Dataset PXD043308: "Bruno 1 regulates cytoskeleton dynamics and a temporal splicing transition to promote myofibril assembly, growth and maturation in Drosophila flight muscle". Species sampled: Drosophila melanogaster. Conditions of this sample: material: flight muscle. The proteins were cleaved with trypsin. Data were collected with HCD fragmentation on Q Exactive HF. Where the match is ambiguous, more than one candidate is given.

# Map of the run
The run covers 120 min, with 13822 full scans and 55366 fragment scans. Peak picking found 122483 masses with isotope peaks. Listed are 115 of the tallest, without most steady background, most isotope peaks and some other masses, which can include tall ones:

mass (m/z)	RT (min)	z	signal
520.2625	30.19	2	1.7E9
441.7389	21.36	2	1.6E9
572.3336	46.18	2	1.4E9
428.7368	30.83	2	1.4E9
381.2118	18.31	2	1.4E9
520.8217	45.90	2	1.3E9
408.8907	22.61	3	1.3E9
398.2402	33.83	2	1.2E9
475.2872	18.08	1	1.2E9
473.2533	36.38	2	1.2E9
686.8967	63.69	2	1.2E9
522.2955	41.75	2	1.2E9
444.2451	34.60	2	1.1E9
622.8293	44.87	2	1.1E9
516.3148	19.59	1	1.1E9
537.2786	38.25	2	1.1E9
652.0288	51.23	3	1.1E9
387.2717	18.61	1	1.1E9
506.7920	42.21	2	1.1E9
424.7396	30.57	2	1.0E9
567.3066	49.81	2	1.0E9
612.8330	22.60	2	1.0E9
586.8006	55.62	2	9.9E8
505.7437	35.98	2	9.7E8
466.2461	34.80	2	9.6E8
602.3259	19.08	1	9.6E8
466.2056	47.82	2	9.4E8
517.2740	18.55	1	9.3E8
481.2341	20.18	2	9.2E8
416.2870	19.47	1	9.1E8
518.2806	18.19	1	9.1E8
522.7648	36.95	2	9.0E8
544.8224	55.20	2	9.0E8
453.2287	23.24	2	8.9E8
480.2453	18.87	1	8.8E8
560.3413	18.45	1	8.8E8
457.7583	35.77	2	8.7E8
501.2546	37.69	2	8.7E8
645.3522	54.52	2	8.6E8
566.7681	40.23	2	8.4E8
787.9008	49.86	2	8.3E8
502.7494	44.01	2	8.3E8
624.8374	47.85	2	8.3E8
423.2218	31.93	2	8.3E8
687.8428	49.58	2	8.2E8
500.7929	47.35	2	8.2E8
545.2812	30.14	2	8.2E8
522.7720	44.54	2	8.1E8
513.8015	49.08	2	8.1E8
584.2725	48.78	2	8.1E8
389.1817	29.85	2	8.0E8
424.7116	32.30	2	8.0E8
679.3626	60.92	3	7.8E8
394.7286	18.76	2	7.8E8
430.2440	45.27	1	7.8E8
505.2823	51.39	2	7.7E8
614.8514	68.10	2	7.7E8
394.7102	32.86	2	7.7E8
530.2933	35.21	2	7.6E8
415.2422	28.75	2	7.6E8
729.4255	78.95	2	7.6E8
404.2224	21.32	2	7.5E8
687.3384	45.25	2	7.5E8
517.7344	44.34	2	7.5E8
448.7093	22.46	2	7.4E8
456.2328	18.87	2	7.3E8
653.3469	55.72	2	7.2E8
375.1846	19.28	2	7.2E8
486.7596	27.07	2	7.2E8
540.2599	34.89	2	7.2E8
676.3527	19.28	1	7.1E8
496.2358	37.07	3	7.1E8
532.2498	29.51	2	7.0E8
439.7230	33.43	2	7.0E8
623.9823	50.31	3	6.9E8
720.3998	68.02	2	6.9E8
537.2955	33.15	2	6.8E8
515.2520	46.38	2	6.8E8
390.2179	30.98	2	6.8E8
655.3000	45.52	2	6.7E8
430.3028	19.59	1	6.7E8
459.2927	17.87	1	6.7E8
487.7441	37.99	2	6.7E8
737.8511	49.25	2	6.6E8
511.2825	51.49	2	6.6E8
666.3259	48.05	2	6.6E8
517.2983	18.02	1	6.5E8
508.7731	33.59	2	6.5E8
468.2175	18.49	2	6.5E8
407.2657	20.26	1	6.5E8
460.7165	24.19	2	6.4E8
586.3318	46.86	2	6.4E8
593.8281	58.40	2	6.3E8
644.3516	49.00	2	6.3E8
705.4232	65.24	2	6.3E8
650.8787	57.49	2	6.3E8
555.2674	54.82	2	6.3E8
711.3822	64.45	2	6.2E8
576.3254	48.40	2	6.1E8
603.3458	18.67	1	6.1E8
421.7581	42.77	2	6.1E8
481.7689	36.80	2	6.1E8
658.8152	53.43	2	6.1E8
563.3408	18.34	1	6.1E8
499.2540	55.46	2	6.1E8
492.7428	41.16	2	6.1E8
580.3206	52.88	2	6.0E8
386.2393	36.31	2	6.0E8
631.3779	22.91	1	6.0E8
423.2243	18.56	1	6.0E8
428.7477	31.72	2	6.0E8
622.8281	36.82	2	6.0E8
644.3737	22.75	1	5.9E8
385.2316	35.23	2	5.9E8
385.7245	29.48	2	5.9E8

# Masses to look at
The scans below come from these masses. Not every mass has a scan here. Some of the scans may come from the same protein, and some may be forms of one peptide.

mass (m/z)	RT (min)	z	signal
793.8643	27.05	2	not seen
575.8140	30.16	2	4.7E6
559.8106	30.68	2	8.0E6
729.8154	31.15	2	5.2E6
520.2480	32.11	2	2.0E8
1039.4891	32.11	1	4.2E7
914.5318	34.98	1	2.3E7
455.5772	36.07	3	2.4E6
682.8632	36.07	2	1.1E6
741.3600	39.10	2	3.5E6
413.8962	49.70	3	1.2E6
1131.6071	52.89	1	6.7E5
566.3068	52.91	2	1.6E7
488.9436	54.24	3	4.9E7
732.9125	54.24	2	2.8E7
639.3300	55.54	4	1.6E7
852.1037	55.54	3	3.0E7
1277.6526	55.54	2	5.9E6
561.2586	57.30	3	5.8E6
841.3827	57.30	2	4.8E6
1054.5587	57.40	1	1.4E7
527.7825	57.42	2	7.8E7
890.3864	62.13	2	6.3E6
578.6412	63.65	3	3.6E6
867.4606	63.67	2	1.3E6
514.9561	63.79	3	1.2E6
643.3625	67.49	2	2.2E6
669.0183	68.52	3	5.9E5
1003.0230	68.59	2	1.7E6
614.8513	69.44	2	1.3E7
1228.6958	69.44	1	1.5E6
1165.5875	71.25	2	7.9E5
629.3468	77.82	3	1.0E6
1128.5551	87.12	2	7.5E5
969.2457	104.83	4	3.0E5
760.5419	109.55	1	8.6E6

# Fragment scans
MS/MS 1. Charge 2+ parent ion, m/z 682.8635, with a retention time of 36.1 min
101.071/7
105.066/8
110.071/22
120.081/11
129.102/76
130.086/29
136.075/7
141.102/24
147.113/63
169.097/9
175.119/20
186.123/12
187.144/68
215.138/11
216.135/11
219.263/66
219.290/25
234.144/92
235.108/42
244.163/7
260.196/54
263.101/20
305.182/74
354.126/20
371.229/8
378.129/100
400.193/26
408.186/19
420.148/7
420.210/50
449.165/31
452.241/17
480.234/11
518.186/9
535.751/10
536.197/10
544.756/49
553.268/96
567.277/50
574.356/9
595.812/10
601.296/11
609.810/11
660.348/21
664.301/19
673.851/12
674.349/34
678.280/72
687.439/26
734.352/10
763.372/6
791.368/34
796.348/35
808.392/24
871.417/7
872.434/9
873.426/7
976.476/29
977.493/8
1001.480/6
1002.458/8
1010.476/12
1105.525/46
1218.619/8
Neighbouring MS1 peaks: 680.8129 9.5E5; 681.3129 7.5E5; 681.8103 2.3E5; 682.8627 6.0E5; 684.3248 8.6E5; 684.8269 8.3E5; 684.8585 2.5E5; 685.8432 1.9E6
Peak annotations: 147.11 (y1), 260.20 (y2), 574.36 (y4), 687.44 (y5), 400.19 (b3), 678.28 (b5), 791.37 (b6), 976.48 (b7), 1105.53 (b8), 553.27 (b8++), 1218.62 (b9), 609.81 (b9++), 129.10 (y1-H2O), 130.09 (y1-NH3), 371.23 (y3-H2O), 595.81 (y9-H2O++), 480.23 (b7-NH3++), 544.76 (b8-NH3++), 601.30 (b9-NH3++), 763.37 (a6), 673.85 (precursor-H2O++), 674.35 (precursor-NH3++), 101.07 (imm Q), 136.08 (imm Y)
Top candidate: RQDYDLK[+57.0215]ELK
How sure: 0.90

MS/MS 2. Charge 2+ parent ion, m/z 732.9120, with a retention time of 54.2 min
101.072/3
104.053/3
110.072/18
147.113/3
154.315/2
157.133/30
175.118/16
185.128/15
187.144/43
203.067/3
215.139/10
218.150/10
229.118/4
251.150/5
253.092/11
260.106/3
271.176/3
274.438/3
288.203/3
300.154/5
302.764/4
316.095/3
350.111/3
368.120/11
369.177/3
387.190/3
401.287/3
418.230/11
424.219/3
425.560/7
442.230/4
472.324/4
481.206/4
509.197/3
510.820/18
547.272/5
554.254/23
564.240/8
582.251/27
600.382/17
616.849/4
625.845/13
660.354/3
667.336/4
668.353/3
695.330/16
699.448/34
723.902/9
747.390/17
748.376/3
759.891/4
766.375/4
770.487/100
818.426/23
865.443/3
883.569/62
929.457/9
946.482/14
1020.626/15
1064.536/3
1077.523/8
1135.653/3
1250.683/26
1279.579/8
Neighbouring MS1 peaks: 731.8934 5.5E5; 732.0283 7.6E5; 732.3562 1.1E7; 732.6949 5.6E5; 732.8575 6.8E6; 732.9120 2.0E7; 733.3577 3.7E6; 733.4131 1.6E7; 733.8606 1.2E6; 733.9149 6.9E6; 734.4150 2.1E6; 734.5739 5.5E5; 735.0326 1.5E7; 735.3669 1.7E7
Peak annotations: 175.12 (y1), 288.20 (y2), 401.29 (y3), 472.32 (y4), 600.38 (y5), 699.45 (y6), 770.49 (y7), 883.57 (y8), 1020.63 (y9), 510.82 (y9++), 1135.65 (y10), 1250.68 (y11), 625.85 (y11++), 215.14 (b2), 582.25 (b5), 695.33 (b6), 766.38 (b7), 865.44 (b8), 1064.54 (b10), 271.18 (y2-NH3), 564.24 (b5-H2O), 424.22 (b8-H2O++), 187.14 (a2), 554.25 (a5), 667.34 (a6), 723.90 (precursor-H2O++), 229.12 (int. ID), 251.15 (int. HL), 253.09 (int. DH), 368.12 (int. DDH), 481.21 (int. IDDH), 101.07 (imm Q), 110.07 (imm H)
Top candidate: TIDDHLAVQAIIR
How sure: 0.99
Likely co-fragmented peptide: ALDSMQASLEAEAK [z=2] - 147.11 (y1), 185.13 (b2), 218.15 (y2), 300.15 (b3), 387.19 (b4), 418.23 (y4), 547.27 (y5), 660.35 (y6), 747.39 (y7), 818.43 (y8), 946.48 (y9), 1077.52 (y10), 1279.58 (y12)

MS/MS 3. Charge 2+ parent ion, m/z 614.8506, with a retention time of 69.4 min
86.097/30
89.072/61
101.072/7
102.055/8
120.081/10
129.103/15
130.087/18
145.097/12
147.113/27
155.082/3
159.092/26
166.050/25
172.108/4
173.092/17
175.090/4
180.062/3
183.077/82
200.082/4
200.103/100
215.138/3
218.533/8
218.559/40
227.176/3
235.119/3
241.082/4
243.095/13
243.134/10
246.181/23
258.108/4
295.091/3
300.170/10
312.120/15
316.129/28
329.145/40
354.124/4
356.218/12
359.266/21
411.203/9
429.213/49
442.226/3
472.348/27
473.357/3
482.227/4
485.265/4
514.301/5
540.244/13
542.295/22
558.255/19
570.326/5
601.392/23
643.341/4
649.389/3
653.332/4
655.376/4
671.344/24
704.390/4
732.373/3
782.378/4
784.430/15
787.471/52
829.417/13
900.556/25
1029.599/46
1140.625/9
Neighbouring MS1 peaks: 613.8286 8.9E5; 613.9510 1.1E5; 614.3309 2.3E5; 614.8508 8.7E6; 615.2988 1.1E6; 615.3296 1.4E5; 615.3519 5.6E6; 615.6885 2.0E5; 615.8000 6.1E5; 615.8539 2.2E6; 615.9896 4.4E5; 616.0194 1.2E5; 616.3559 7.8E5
Peak annotations: 147.11 (y1), 246.18 (y2), 359.27 (y3), 472.35 (y4), 601.39 (y5), 787.47 (y6), 900.56 (y7), 1029.60 (y8), 200.10 (b2), 329.15 (b3), 442.23 (b4), 129.10 (y1-H2O), 130.09 (y1-NH3), 1140.63 (y9-NH3), 570.33 (y9-H2O++), 183.08 (b2-NH3), 312.12 (b3-NH3), 172.11 (a2), 215.14 (int. EL-CO), 227.18 (int. LI), 243.13 (int. EL), 258.11 (int. QE), 300.17 (int. LW), 316.13 (int. WE), 356.22 (int. ELI), 411.20 (int. ELW-H2O), 429.21 (int. ELW), 542.30 (int. LWEL), 558.26 (int. ELWE), 86.10 (imm L/I), 101.07 (imm Q), 102.06 (imm E), 159.09 (imm W)
Top candidate: AQELWELIVK
How sure: 0.99

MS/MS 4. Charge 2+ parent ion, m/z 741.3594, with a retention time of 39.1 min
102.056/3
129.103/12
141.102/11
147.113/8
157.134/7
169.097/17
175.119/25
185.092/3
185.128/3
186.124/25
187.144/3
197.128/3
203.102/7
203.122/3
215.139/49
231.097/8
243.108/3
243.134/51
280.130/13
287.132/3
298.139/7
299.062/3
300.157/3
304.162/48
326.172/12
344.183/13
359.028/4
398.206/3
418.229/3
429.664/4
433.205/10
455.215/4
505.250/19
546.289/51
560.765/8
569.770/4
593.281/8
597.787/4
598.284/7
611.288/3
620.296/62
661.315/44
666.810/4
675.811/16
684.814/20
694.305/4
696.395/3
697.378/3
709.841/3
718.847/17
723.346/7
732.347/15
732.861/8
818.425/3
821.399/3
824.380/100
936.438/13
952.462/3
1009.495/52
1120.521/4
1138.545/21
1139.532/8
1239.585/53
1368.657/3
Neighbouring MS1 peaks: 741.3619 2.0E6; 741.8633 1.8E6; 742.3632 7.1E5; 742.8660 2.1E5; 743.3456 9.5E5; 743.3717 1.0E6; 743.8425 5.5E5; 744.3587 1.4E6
Peak annotations: 175.12 (y1), 304.16 (y2), 433.21 (y3), 546.29 (y4), 661.32 (y5), 824.38 (y6), 1009.50 (y7), 505.25 (y7++), 1138.55 (y8), 569.77 (y8++), 1239.59 (y9), 620.30 (y9++), 684.81 (y10++), 243.13 (b2), 344.18 (b3), 821.40 (b6), 936.44 (b7), 287.13 (y2-NH3), 1120.52 (y8-H2O), 560.77 (y8-H2O++), 611.29 (y9-H2O++), 675.81 (y10-H2O++), 326.17 (b3-H2O), 455.22 (b4-H2O), 215.14 (a2), 203.10 (int. ET-CO), 231.10 (int. ET), 102.06 (imm E)
Top candidate: LETEK[+57.0215]YDLEER
How sure: 0.75

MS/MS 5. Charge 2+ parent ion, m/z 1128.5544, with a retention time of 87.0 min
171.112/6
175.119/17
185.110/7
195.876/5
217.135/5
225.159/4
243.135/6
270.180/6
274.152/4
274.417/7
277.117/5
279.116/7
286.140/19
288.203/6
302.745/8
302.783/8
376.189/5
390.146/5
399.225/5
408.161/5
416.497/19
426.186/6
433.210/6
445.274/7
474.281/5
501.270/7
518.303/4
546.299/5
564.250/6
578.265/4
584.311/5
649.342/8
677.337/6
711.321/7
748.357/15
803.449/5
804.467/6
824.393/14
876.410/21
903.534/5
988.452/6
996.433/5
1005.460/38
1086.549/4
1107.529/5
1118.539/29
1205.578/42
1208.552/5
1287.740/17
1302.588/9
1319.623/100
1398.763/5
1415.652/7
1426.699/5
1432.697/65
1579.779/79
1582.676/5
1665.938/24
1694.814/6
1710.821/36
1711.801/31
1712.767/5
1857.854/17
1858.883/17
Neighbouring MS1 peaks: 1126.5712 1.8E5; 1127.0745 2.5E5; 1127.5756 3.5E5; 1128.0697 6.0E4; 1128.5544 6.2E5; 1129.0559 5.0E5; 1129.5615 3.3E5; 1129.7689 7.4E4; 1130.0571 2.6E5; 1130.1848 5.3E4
Peak annotations: 175.12 (y1), 288.20 (y2), 474.28 (y3), 748.36 (y5), 876.41 (y6), 1005.46 (y7), 1118.54 (y8), 1205.58 (y9), 1319.62 (y10), 1432.70 (y11), 1579.78 (y12), 1710.82 (y13), 1857.85 (y14), 171.11 (b2), 270.18 (b3), 399.23 (b4), 546.30 (b5), 677.34 (b6), 824.39 (b7), 1302.59 (y10-NH3), 1415.65 (y11-NH3), 243.14 (int. LE), 277.12 (int. EF), 279.12 (int. FM), 286.14 (int. GVE), 376.19 (int. VEF), 390.15 (int. EFM-H2O), 408.16 (int. EFM), 426.19 (int. FMF), 433.21 (int. GVEF)
Top candidate: IGVEFMFINSLEQC[+57.0215]NWIR
How sure: 0.99

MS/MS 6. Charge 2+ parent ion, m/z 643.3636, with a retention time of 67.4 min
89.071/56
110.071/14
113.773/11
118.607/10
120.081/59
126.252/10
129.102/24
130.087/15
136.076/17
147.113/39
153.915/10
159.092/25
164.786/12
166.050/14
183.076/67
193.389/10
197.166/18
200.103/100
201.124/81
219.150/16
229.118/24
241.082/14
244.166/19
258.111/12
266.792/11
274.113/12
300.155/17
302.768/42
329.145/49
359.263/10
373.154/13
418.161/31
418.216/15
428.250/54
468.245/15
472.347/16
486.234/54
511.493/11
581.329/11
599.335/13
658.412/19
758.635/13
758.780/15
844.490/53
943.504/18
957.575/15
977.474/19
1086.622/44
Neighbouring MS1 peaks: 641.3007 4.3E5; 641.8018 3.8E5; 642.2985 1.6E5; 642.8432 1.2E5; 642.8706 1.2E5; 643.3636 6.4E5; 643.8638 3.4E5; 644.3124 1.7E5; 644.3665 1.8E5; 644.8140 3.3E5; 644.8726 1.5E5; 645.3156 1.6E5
Relative to scan 3, this peptide measures about 57.03 Da heavier. The peaks in common include that scan's b2, b3, y1, y3 and y4. Moved by the same mass: scan 3's y5 to 658.41, y6 to 844.49, y7 to 957.58, y8 to 1086.62.
Peak annotations: 147.11 (y1), 359.26 (y3), 472.35 (y4), 658.41 (y5), 844.49 (y6), 957.58 (y7), 1086.62 (y8), 200.10 (b2), 329.15 (b3), 129.10 (y1-H2O), 130.09 (y1-NH3), 599.34 (y9-NH3++), 183.08 (b2-NH3), 486.23 (int. LWE[+57.0215]), 159.09 (imm W)
Top candidate: AQELWE[+57.0215]LIVK
How sure: 0.90

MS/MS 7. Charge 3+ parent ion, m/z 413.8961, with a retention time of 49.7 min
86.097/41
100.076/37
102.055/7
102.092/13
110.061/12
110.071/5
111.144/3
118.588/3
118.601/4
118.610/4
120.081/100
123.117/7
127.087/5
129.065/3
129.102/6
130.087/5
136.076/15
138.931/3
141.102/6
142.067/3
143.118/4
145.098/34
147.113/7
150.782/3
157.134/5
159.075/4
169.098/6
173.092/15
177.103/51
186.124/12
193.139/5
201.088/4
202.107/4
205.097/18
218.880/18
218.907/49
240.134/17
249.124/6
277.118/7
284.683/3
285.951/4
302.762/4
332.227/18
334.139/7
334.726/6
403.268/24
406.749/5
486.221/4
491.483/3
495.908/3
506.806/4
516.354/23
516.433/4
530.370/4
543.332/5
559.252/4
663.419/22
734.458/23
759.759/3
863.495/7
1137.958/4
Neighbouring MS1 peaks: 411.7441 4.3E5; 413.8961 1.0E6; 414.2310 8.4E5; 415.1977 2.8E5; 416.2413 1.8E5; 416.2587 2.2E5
Peak annotations: 147.11 (y1), 332.23 (y2), 403.27 (y3), 516.35 (y4), 663.42 (y5), 734.46 (y6), 863.50 (y7), 173.09 (b2), 129.10 (y1-H2O), 130.09 (y1-NH3), 559.25 (b6-H2O), 145.10 (a2), 159.08 (int. TG), 177.10 (int. GF-CO), 201.09 (int. EA), 205.10 (int. GF), 249.12 (int. FE-CO), 277.12 (int. FE), 334.14 (int. GFE), 86.10 (imm L/I), 102.06 (imm E), 120.08 (imm F)
Top candidate: ATGFEAFLAK[+57.0215]K
How sure: 0.90

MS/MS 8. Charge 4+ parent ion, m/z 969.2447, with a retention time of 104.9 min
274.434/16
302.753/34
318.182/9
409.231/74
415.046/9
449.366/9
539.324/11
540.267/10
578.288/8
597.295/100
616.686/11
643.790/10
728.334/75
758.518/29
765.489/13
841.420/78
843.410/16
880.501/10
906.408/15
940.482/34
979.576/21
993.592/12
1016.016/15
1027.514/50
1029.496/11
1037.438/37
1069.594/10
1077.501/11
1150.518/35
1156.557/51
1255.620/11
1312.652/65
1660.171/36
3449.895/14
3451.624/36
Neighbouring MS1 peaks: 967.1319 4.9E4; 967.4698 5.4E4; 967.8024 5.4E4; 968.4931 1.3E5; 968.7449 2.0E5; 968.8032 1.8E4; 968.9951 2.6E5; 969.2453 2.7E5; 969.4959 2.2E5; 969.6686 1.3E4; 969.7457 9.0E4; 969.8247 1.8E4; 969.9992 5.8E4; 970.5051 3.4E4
Peak annotations: 409.23 (y3), 540.27 (y4), 597.30 (y5), 728.33 (y6), 841.42 (y7), 940.48 (y8), 1027.51 (y9), 1156.56 (y10), 1255.62 (y11), 1312.65 (y12), 318.18 (b3), 906.41 (b8), 1037.44 (b9), 1150.52 (b10)
Top candidate: FGLEGC[+57.0215]EIMIPALKEIIDVSTELGVESVIMGMPHR with an M+3 precursor
How sure: 0.90

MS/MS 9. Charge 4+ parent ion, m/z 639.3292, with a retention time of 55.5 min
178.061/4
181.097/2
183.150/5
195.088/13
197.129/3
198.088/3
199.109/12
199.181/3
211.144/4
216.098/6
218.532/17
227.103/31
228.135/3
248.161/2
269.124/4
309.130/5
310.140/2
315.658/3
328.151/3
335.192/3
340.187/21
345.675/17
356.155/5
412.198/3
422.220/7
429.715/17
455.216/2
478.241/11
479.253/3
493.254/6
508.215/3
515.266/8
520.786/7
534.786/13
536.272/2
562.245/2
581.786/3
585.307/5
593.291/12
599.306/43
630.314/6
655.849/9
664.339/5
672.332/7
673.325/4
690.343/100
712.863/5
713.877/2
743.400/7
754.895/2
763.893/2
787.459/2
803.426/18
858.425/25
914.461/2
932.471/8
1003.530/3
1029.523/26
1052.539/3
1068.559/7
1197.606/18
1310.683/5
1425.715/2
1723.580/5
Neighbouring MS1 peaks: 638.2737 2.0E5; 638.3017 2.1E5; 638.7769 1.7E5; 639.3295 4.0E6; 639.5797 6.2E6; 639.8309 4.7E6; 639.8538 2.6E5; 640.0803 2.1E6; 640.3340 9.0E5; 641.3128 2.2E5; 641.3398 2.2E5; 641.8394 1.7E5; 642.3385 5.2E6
Peak annotations: 248.16 (y2), 335.19 (y3), 536.27 (y5), 593.29 (y6), 690.34 (y7), 345.68 (y7++), 803.43 (y8), 932.47 (y9), 1029.52 (y10), 515.27 (y10++), 195.09 (b2), 309.13 (b3), 422.22 (b4), 493.25 (b5), 630.31 (b6), 315.66 (b6++), 743.40 (b7), 858.43 (b8), 429.72 (b8++), 478.24 (b9++), 1068.56 (b10), 534.79 (b10++), 1197.61 (b11), 599.31 (b11++), 1310.68 (b12), 655.85 (b12++), 712.86 (b13++), 672.33 (y7-H2O), 673.33 (y7-NH3), 914.46 (y9-H2O), 181.10 (int. TP-H2O), 183.15 (int. PL-CO), 198.09 (int. NT-H2O), 199.11 (int. TP), 211.14 (int. PL), 216.10 (int. NT), 227.10 (int. PE), 228.14 (int. NI), 269.12 (int. PGN), 310.14 (int. TPE-H2O), 328.15 (int. TPE), 340.19 (int. PLE), 356.16 (int. PGNS), 455.22 (int. DPLE)
Top candidate: GHNIAHLDPLEINTPELPGNSSTK
How sure: 0.99

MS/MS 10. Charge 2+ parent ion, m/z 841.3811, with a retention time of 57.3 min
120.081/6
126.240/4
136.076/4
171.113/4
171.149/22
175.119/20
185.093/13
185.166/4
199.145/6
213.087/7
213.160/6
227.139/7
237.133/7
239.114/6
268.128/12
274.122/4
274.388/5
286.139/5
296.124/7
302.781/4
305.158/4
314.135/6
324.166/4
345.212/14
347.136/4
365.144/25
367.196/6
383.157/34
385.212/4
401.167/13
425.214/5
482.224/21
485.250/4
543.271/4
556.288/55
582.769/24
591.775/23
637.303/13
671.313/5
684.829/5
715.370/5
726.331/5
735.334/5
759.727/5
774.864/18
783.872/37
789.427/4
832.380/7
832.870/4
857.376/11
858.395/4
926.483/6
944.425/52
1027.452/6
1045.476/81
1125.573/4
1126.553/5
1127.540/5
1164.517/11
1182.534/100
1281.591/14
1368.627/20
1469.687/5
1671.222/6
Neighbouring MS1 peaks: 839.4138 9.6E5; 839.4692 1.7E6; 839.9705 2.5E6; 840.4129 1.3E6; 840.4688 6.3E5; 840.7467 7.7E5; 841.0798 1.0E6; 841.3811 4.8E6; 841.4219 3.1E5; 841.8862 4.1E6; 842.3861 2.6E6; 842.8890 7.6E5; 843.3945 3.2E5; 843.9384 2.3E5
Peak annotations: 175.12 (y1), 485.25 (y3), 556.29 (y4), 671.31 (y5), 944.43 (y7), 1045.48 (y8), 1182.53 (y9), 591.78 (y9++), 1281.59 (y10), 1368.63 (y11), 684.83 (y11++), 1469.69 (y12), 735.33 (y12++), 783.87 (y13++), 213.09 (b2), 314.14 (b3), 401.17 (b4), 637.30 (b6), 305.16 (y2-NH3), 1027.45 (y8-H2O), 1164.52 (y9-H2O), 582.77 (y9-H2O++), 726.33 (y12-H2O++), 774.86 (y13-H2O++), 296.12 (b3-H2O), 383.16 (b4-H2O), 482.22 (b5-H2O), 185.09 (a2), 286.14 (a3), 832.38 (precursor-H2O++), 832.87 (precursor-NH3++), 237.13 (int. VH), 239.11 (int. HT), 324.17 (int. SVH), 425.21 (int. TSVH), 120.08 (imm F), 136.08 (imm Y)
Top candidate: DPTSVHTSWDAYFR
How sure: 0.99

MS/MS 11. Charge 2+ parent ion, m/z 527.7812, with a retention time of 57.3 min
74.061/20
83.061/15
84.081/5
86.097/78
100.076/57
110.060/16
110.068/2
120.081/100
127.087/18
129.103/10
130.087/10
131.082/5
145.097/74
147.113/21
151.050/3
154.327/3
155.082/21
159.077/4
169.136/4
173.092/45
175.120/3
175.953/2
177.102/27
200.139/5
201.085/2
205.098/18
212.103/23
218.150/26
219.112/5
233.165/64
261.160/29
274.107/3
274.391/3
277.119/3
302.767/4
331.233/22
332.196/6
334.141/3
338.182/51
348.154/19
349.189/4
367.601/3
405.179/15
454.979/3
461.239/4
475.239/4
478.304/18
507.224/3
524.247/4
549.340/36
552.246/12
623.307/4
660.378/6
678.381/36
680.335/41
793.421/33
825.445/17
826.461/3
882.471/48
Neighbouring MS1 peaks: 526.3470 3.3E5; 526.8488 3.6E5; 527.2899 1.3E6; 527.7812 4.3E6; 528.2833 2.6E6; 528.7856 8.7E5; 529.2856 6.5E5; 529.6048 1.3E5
Against scan 7, this peptide measures about 185.12 Da lighter. Recurring here: scan 7's b2 and y1. Moved by the same mass: scan 7's y3 to 218.15 (y2 here), y4 to 331.23 (y3 here), y5 to 478.30 (y4 here), y6 to 549.34 (y5 here), y7 to 678.38 (y6 here).
Peak annotations: 147.11 (y1), 218.15 (y2), 331.23 (y3), 478.30 (y4), 549.34 (y5), 678.38 (y6), 825.45 (y7), 882.47 (y8), 173.09 (b2), 129.10 (y1-H2O), 130.09 (y1-NH3), 200.14 (y2-H2O), 660.38 (y6-H2O), 155.08 (b2-H2O), 212.10 (b3-H2O), 145.10 (a2), 131.08 (int. TG-CO), 159.08 (int. TG), 177.10 (int. GF-CO), 201.09 (int. EA), 205.10 (int. GF), 219.11 (int. AF), 233.17 (int. FL-CO), 261.16 (int. FL), 277.12 (int. FE), 332.20 (int. AFL), 334.14 (int. GFE), 348.15 (int. FEA), 405.18 (int. GFEA), 461.24 (int. EAFL), 74.06 (imm T), 84.08 (imm K-NH3), 86.10 (imm L/I), 120.08 (imm F)
Top candidate: ATGFEAFLAK
How sure: 0.99

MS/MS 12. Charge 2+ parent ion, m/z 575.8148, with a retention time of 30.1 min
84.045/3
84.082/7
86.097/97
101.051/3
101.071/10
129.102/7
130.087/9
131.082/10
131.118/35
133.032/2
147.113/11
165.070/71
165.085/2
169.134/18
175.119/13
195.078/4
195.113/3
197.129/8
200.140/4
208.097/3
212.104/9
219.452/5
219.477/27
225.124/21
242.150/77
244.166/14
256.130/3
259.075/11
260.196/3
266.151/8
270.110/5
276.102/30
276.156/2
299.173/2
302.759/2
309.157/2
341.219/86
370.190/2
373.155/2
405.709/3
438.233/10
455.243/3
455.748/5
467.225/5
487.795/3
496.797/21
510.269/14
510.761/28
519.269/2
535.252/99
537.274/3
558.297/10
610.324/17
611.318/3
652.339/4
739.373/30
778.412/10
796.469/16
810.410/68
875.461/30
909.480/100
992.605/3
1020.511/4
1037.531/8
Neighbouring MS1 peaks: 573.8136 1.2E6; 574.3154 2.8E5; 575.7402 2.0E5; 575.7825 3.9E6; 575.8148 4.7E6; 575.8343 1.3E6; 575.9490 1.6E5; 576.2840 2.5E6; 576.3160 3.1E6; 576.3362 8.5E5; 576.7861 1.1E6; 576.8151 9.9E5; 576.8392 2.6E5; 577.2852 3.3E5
Peak annotations: 175.12 (y1), 467.23 (y3), 652.34 (y4), 739.37 (y5), 370.19 (y5++), 810.41 (y6), 405.71 (y6++), 909.48 (y7), 455.24 (y7++), 1037.53 (y8), 519.27 (y8++), 242.15 (b2), 341.22 (b3), 1020.51 (y8-NH3), 510.27 (y8-H2O++), 510.76 (y8-NH3++), 225.12 (b2-NH3), 299.17 (int. QVA), 84.05 (imm E-H2O), 86.10 (imm L/I), 101.07 (imm Q)
Top candidate: IQVASK[+57.0215]YER
How sure: 0.75

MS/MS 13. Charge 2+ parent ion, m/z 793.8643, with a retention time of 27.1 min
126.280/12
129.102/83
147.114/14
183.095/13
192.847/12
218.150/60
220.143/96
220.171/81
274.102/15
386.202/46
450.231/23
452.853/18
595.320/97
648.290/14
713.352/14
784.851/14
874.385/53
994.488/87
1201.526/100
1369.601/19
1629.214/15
Peak annotations: 147.11 (y1), 218.15 (y2), 648.29 (y6), 874.39 (y8), 1201.53 (y11), 386.20 (b4), 713.35 (b7), 1369.60 (b13), 129.10 (y1-H2O), 784.85 (precursor-H2O++)
Top candidate: KAGEPETPEGEEDAK
How sure: 0.90

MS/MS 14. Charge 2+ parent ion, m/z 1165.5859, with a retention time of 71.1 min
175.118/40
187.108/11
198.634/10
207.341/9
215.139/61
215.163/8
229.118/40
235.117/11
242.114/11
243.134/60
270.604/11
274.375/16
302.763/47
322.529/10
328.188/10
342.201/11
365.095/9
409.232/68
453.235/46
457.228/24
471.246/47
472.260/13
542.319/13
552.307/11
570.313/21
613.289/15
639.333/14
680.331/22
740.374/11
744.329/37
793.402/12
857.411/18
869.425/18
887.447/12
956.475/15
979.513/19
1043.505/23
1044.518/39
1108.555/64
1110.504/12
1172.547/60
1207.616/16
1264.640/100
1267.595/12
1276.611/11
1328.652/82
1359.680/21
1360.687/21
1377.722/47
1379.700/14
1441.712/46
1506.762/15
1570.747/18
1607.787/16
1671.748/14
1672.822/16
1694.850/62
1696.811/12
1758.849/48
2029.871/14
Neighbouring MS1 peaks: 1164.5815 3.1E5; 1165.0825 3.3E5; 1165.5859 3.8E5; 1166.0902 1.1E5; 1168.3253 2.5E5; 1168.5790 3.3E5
Peak annotations: 175.12 (y1), 409.23 (y3), 613.29 (y5), 744.33 (y6), 857.41 (y7), 956.48 (y8), 1043.51 (y9), 1172.55 (y10), 1328.65 (y12), 1441.71 (y13), 1570.75 (y14), 1758.85 (y16), 243.13 (b2), 471.25 (b4), 570.31 (b5), 887.45 (b8), 680.33 (y6-CH4SO), 979.51 (y9-CH4SO), 1108.56 (y10-CH4SO), 1207.62 (y11-CH4SO), 1264.64 (y12-CH4SO), 1377.72 (y13-CH4SO), 1506.76 (y14-CH4SO), 1694.85 (y16-CH4SO), 453.24 (b4-H2O), 552.31 (b5-H2O), 639.33 (b6-H2O), 740.37 (b7-H2O), 869.43 (b8-H2O), 215.14 (a2), 542.32 (a5), 187.11 (int. VS), 229.12 (int. ID), 235.12 (int. PH), 328.19 (int. IDV), 342.20 (int. IID), 1044.52 (y9 isotope)
Top candidate: EIIDVSTELGVESVIMGM[+15.9949]PHR with an M+2 precursor
How sure: 0.95
Competing matches: EIIDVSTELGVESVIM[+15.9949]GMPHR with an M+2 precursor (0.05)
Too few site-determining ions to place the modification firmly.

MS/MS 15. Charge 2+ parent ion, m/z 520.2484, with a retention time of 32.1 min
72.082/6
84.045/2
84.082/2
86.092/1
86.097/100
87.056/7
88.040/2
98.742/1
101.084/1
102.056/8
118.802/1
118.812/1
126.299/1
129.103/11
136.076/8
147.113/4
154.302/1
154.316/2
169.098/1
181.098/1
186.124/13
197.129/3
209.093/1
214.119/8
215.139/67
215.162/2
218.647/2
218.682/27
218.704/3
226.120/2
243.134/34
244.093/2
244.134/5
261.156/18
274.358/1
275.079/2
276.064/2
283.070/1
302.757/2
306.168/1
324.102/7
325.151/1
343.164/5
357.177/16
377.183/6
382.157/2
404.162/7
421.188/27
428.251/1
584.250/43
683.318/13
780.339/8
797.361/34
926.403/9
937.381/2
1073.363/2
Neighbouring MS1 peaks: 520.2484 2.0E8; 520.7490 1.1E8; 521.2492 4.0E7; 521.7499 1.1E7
Peak annotations: 147.11 (y1), 261.16 (y2), 421.19 (y3), 584.25 (y4), 683.32 (y5), 797.36 (y6), 926.40 (y7), 243.13 (b2), 357.18 (b3), 129.10 (y1-H2O), 404.16 (y3-NH3), 780.34 (y6-NH3), 215.14 (a2), 186.12 (int. NV-CO), 214.12 (int. NV), 244.09 (int. EN), 275.08 (int. C[+57.0215]N), 324.10 (int. YC[+57.0215]), 325.15 (int. ENV-H2O), 343.16 (int. ENV), 377.18 (int. NVY), 72.08 (imm V), 84.05 (imm E-H2O), 84.08 (imm K-NH3), 86.10 (imm L/I), 87.06 (imm N), 102.06 (imm E), 136.08 (imm Y)
Top candidate: LENVYC[+57.0215]NK
How sure: 0.99

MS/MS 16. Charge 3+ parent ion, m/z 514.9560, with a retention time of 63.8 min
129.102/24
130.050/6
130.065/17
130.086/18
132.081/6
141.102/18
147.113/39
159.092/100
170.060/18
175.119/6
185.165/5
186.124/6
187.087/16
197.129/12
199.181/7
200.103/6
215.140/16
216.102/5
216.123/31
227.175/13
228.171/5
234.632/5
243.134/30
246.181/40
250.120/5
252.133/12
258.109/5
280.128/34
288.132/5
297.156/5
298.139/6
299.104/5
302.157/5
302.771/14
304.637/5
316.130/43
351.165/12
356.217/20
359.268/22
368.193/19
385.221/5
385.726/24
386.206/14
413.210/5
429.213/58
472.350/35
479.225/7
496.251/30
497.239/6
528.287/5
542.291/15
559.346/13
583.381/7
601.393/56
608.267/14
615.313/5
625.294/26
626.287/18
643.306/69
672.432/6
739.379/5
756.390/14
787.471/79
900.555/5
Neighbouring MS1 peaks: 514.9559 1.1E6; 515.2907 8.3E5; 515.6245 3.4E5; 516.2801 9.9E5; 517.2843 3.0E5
Peak annotations: 147.11 (y1), 246.18 (y2), 359.27 (y3), 472.35 (y4), 601.39 (y5), 787.47 (y6), 900.56 (y7), 386.21 (b3), 643.31 (b5), 756.39 (b6), 129.10 (y1-H2O), 130.09 (y1-NH3), 228.17 (y2-H2O), 583.38 (y5-H2O), 385.73 (y6-NH3++), 297.16 (b2-H2O), 298.14 (b2-NH3), 368.19 (b3-H2O), 496.25 (b4-H2O), 497.24 (b4-NH3), 625.29 (b5-H2O), 615.31 (a5), 199.18 (int. LI-CO), 200.10 (int. AQ), 215.14 (int. EL-CO), 227.18 (int. LI), 243.13 (int. EL), 258.11 (int. QE), 288.13 (int. WE-CO), 316.13 (int. WE), 356.22 (int. ELI), 385.22 (int. K[+57.0215]AQ), 429.21 (int. ELW), 159.09 (imm W)
Top candidate: EK[+57.0215]AQELWELIVK
How sure: 0.50
Competing matches: [+57.0215]-EKAQELWELIVK (0.20)
Too few site-determining ions to place the modification firmly.

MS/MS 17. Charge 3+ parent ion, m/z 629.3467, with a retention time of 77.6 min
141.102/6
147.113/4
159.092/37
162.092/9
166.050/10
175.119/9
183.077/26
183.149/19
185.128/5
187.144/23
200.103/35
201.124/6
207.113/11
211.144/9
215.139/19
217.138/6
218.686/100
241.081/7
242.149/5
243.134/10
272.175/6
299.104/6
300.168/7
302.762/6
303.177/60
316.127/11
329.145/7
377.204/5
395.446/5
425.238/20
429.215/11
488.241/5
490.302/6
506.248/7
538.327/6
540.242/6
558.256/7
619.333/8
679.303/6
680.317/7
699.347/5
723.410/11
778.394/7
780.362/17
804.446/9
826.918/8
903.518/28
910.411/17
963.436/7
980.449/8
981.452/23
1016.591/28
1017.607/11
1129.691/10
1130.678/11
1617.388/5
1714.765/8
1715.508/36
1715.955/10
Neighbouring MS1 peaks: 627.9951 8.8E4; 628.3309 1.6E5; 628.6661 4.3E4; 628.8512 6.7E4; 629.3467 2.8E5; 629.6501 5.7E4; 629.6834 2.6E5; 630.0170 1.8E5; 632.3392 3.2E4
Relative to scan 6, this peptide measures about 600.31 Da heavier. Recurring here: that scan's b2, b3 and y1.
Peak annotations: 147.11 (y1), 377.20 (y3), 506.25 (y4), 619.33 (y5), 804.45 (y6), 903.52 (y7), 1016.59 (y8), 1129.69 (y9), 200.10 (b2), 329.15 (b3), 488.24 (y4-H2O), 183.08 (b2-NH3), 429.22 (int. ELW), 558.26 (int. ELWE), 159.09 (imm W)
Top candidate: AQELWELIVK[+57.0215]LETEK
How sure: 0.90

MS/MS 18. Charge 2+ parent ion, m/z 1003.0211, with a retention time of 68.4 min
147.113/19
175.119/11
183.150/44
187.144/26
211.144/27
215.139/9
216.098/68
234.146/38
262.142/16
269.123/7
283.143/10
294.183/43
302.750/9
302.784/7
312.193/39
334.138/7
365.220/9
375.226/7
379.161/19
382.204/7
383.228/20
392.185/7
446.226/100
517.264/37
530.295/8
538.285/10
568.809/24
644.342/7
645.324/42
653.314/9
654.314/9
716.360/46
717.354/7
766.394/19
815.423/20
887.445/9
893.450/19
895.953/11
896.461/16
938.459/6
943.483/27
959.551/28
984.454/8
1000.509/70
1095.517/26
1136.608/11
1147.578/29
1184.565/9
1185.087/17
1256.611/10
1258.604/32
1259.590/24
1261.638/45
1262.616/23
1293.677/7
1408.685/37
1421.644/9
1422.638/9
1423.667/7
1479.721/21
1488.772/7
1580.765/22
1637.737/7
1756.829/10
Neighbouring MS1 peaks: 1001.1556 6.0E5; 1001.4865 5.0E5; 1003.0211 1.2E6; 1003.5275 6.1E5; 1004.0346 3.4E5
Peak annotations: 147.11 (y1), 234.15 (y2), 446.23 (y4), 517.26 (y5), 645.32 (y7), 716.36 (y8), 815.42 (y9), 943.48 (y11), 1000.51 (y12), 1147.58 (y13), 1261.64 (y14), 1408.69 (y15), 1479.72 (y16), 1580.77 (y17), 895.95 (y19++), 215.14 (b2), 312.19 (b3), 1488.77 (b16), 887.45 (y19-NH3++), 294.18 (b3-H2O), 187.14 (a2), 183.15 (int. LP-CO), 211.14 (int. LP), 383.23 (int. PLTA), 530.30 (int. PLTAF), 644.34 (int. PLTAFN), 896.46 (y19++ isotope)
Top candidate: TLPLTAFNFGGAVAGAAPDSK
How sure: 0.99

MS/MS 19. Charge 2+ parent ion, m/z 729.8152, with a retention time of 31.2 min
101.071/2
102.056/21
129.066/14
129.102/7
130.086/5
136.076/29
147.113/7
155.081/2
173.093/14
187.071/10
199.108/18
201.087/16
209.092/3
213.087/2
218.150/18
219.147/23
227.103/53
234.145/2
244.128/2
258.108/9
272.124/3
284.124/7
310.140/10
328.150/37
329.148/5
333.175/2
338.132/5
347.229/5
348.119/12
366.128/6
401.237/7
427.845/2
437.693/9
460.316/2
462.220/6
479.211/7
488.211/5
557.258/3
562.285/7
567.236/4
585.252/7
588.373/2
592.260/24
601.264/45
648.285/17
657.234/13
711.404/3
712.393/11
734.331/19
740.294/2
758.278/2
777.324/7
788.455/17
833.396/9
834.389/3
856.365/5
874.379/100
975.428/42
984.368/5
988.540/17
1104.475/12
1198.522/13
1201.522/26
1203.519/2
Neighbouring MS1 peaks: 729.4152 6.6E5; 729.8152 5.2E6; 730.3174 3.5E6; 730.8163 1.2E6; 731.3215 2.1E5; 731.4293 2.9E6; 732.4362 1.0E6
Relative to scan 13, this peptide measures about 128.10 Da lighter. Recurring here: that scan's y1, y2, y6, y8 and y11. Shifted by that mass: scan 13's b4 to 258.11 (b3 here), b7 to 585.25 (b6 here).
Peak annotations: 147.11 (y1), 218.15 (y2), 333.18 (y3), 462.22 (y4), 648.29 (y6), 777.32 (y7), 874.38 (y8), 437.69 (y8++), 975.43 (y9), 1104.48 (y10), 1201.52 (y11), 601.26 (y11++), 129.07 (b2), 258.11 (b3), 585.25 (b6), 129.10 (y1-H2O), 130.09 (y1-NH3), 856.37 (y8-H2O), 479.21 (y9-H2O++), 592.26 (y11-H2O++), 567.24 (b6-H2O), 101.07 (a2), 557.26 (a6), 187.07 (int. GE), 199.11 (int. TP), 209.09 (int. EP-H2O), 227.10 (int. EP), 284.12 (int. GEP), 310.14 (int. PET-H2O), 328.15 (int. PET), 657.23 (int. PEGEED), 102.06 (imm E)
Top candidate: AGEPETPEGEEDAK
How sure: 0.99

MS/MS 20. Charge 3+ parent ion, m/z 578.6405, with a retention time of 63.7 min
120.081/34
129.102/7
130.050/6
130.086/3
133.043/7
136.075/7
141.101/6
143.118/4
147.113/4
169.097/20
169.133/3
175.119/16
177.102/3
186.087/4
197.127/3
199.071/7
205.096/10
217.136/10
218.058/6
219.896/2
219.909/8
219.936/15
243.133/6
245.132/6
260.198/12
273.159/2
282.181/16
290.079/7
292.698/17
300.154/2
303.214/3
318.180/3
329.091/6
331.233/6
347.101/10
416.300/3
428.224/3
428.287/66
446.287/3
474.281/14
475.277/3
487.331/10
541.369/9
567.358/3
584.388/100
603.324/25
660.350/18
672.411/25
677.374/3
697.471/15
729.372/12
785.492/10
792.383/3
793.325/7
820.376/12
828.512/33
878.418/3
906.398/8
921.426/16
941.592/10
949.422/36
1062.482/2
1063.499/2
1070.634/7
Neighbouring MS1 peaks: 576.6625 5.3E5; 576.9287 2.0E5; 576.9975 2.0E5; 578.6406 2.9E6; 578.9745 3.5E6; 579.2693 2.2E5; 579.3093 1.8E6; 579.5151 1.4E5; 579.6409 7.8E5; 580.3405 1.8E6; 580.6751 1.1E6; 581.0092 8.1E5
Peak annotations: 147.11 (y1), 260.20 (y2), 331.23 (y3), 428.29 (y4), 541.37 (y5), 672.41 (y6), 785.49 (y7), 474.28 (b4), 603.32 (b5), 660.35 (b6), 820.38 (b7), 949.42 (b8), 129.10 (y1-H2O), 130.09 (y1-NH3), 446.29 (a4), 792.38 (a7), 921.43 (a8), 282.18 (int. IPA), 300.15 (int. GLE), 318.18 (int. FGL), 329.09 (int. EGC[+57.0215]-H2O), 347.10 (int. EGC[+57.0215]), 120.08 (imm F), 133.04 (imm C(cam))
Top candidate: RFGLEGC[+57.0215]EIMIPALK
How sure: 0.99

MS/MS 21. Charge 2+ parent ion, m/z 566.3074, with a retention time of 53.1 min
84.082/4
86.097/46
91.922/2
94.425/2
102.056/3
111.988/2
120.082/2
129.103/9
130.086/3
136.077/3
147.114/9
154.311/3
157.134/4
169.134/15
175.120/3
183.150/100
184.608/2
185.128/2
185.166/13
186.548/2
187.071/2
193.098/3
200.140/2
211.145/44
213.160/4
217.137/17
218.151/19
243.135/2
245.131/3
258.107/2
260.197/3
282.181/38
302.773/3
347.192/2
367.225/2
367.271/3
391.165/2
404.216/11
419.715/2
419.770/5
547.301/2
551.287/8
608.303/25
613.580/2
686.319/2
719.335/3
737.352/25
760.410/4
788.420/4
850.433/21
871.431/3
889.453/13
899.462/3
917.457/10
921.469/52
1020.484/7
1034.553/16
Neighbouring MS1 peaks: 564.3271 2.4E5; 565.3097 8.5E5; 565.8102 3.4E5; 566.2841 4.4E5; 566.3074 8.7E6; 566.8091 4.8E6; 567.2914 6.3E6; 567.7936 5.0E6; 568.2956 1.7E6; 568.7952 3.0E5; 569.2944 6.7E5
Peak annotations: 147.11 (y1), 218.15 (y2), 347.19 (y3), 404.22 (y4), 551.29 (y5), 608.30 (y6), 737.35 (y7), 850.43 (y8), 921.47 (y9), 1034.55 (y10), 211.15 (b2), 282.18 (b3), 129.10 (y1-H2O), 130.09 (y1-NH3), 200.14 (y2-H2O), 719.34 (y7-H2O), 183.15 (a2), 157.13 (int. LA-CO), 185.13 (int. LA), 187.07 (int. EG), 243.14 (int. IE), 258.11 (int. GEA), 391.17 (int. EGFG), 84.08 (imm K-NH3), 86.10 (imm L/I), 102.06 (imm E), 120.08 (imm F)
Top candidate: PLAIEGFGEAK
How sure: 0.99

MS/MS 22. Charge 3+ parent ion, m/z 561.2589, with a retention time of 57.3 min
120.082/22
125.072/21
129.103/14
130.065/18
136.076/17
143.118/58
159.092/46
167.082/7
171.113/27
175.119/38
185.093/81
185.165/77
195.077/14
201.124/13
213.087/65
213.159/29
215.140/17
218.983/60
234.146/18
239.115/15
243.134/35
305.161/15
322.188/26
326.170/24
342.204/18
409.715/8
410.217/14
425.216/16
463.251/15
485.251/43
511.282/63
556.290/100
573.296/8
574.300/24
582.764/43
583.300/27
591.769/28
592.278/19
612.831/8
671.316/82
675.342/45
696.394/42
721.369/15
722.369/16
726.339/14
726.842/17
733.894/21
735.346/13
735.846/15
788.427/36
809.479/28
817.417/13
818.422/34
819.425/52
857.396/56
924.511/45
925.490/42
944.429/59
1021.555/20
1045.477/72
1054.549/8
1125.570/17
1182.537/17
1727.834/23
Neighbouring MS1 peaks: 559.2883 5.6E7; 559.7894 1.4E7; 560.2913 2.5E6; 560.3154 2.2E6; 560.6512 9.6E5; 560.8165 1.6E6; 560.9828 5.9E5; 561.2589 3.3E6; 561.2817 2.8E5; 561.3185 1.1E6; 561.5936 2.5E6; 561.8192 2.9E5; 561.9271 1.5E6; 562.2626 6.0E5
The same neutral mass as scan 10, in a different charge state and at about the same time. The peaks in common include that scan's y3, y4, y5, y7, y8, y9, y9++ and y12++.
Peak annotations: 175.12 (y1), 322.19 (y2), 485.25 (y3), 556.29 (y4), 671.32 (y5), 857.40 (y6), 944.43 (y7), 1045.48 (y8), 1182.54 (y9), 591.77 (y9++), 735.35 (y12++), 213.09 (b2), 305.16 (y2-NH3), 582.76 (y9-H2O++), 726.34 (y12-H2O++), 195.08 (b2-H2O), 185.09 (a2), 239.12 (int. HT), 425.22 (int. TSVH), 120.08 (imm F), 136.08 (imm Y), 159.09 (imm W), 726.84 (y12-H2O++ isotope), 735.85 (y12++ isotope)
Top candidate: DPTSVHTSWDAYFR
How sure: 0.99
Likely co-fragmented peptide: VPDIISYVSK [z=2] - 234.15 (y2), 696.39 (y6), 809.48 (y7), 924.51 (y8), 1021.56 (y9)

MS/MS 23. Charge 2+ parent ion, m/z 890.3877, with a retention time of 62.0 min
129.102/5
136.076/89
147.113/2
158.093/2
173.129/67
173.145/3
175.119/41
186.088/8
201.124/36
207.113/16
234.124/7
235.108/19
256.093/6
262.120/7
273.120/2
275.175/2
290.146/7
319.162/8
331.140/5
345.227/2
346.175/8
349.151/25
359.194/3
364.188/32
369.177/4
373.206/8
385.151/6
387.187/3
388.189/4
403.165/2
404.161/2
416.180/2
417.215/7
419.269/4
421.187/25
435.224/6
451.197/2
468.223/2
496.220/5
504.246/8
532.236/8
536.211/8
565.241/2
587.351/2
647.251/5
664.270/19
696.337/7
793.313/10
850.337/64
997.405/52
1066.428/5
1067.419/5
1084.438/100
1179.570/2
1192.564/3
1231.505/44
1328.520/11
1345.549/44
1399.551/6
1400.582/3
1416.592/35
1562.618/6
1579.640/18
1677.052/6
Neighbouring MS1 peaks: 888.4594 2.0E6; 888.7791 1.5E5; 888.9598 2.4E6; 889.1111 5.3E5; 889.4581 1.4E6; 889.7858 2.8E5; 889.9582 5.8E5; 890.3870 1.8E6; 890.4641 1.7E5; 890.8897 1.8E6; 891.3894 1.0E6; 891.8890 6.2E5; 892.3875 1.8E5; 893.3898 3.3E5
Peak annotations: 175.12 (y1), 290.15 (y2), 421.19 (y3), 536.21 (y4), 664.27 (y5), 793.31 (y6), 850.34 (y7), 997.41 (y8), 1084.44 (y9), 1231.51 (y10), 1345.55 (y11), 1416.59 (y12), 1579.64 (y13), 201.12 (b2), 364.19 (b3), 435.22 (b4), 696.34 (b6), 158.09 (y1-NH3), 273.12 (y2-NH3), 404.16 (y3-NH3), 647.25 (y5-NH3), 1066.43 (y9-H2O), 1067.42 (y9-NH3), 1328.52 (y11-NH3), 1399.55 (y12-NH3), 1562.62 (y13-NH3), 346.18 (b3-H2O), 417.22 (b4-H2O), 532.24 (b5-NH3), 173.13 (a2), 186.09 (int. AN), 207.11 (int. YA-CO), 234.12 (int. NF-CO), 235.11 (int. YA), 262.12 (int. NF), 349.15 (int. YAN), 496.22 (int. YANF), 136.08 (imm Y)
Top candidate: SIYANFSFGEQDMDR
How sure: 0.99

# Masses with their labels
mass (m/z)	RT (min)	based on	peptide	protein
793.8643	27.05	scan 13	KAGEPETPEGEEDAK	up
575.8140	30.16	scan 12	IQVASK[+57.0215]YER (uncertain)	up, if the peptide is right
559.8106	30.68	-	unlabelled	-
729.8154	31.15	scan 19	AGEPETPEGEEDAK	up
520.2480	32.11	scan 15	LENVYC[+57.0215]NK	Ogdh1
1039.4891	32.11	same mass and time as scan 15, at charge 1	LENVYC[+57.0215]NK	Ogdh1
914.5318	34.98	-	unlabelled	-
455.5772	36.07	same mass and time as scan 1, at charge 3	RQDYDLK[+57.0215]ELK	up
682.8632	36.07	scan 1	RQDYDLK[+57.0215]ELK	up
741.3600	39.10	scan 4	LETEK[+57.0215]YDLEER (uncertain)	up, if the peptide is right
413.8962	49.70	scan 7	ATGFEAFLAK[+57.0215]K	Ogdh1
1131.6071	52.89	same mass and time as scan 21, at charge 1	PLAIEGFGEAK	up
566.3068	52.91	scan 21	PLAIEGFGEAK	up
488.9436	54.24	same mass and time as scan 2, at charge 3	TIDDHLAVQAIIR	Ogdh1
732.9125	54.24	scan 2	TIDDHLAVQAIIR	Ogdh1
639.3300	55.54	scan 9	GHNIAHLDPLEINTPELPGNSSTK	Ogdh1
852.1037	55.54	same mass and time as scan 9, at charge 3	GHNIAHLDPLEINTPELPGNSSTK	Ogdh1
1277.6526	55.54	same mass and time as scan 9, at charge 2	GHNIAHLDPLEINTPELPGNSSTK	Ogdh1
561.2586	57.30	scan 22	DPTSVHTSWDAYFR	Ogdh1
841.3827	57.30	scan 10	DPTSVHTSWDAYFR	Ogdh1
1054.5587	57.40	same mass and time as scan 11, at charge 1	ATGFEAFLAK	Ogdh1
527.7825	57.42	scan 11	ATGFEAFLAK	Ogdh1
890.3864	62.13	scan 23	SIYANFSFGEQDMDR	Ogdh1
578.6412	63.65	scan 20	RFGLEGC[+57.0215]EIMIPALK	Ogdh1
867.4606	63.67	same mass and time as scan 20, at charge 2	RFGLEGC[+57.0215]EIMIPALK	Ogdh1
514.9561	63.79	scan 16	EK[+57.0215]AQELWELIVK (only a guess)	up, if the peptide is right
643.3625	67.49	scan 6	AQELWE[+57.0215]LIVK	up
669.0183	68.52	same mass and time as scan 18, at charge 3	TLPLTAFNFGGAVAGAAPDSK	Ogdh1
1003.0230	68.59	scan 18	TLPLTAFNFGGAVAGAAPDSK	Ogdh1
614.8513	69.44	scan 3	AQELWELIVK	up
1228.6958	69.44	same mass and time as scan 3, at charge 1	AQELWELIVK	up
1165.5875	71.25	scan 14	EIIDVSTELGVESVIMGM[+15.9949]PHR with an M+2 precursor (site uncertain)	Ogdh1
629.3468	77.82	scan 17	AQELWELIVK[+57.0215]LETEK	up
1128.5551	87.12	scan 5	IGVEFMFINSLEQC[+57.0215]NWIR	Ogdh1
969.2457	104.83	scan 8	FGLEGC[+57.0215]EIMIPALKEIIDVSTELGVESVIMGMPHR with an M+3 precursor	Ogdh1
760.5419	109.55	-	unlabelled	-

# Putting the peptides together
- Scans 1, 3, 6, 13, 17, 19 and 21: 6 peptides of Troponin T, skeletal muscle (up, P19351). These scans cover residues 186-196, 201-215, 224-233 and 326-340 of its 397 residues. Scans 4, 12 and 16 may belong here too.
- Scans 2, 5, 7, 8, 9, 10, 11, 14, 15, 18, 20, 22 and 23: 12 peptides of 2-oxoglutarate dehydrogenase, mitochondrial (Ogdh1, A8JNU6). These scans cover residues 72-85, 102-135, 141-179, 205-230, 256-266 and 272-307 of its 1105 residues.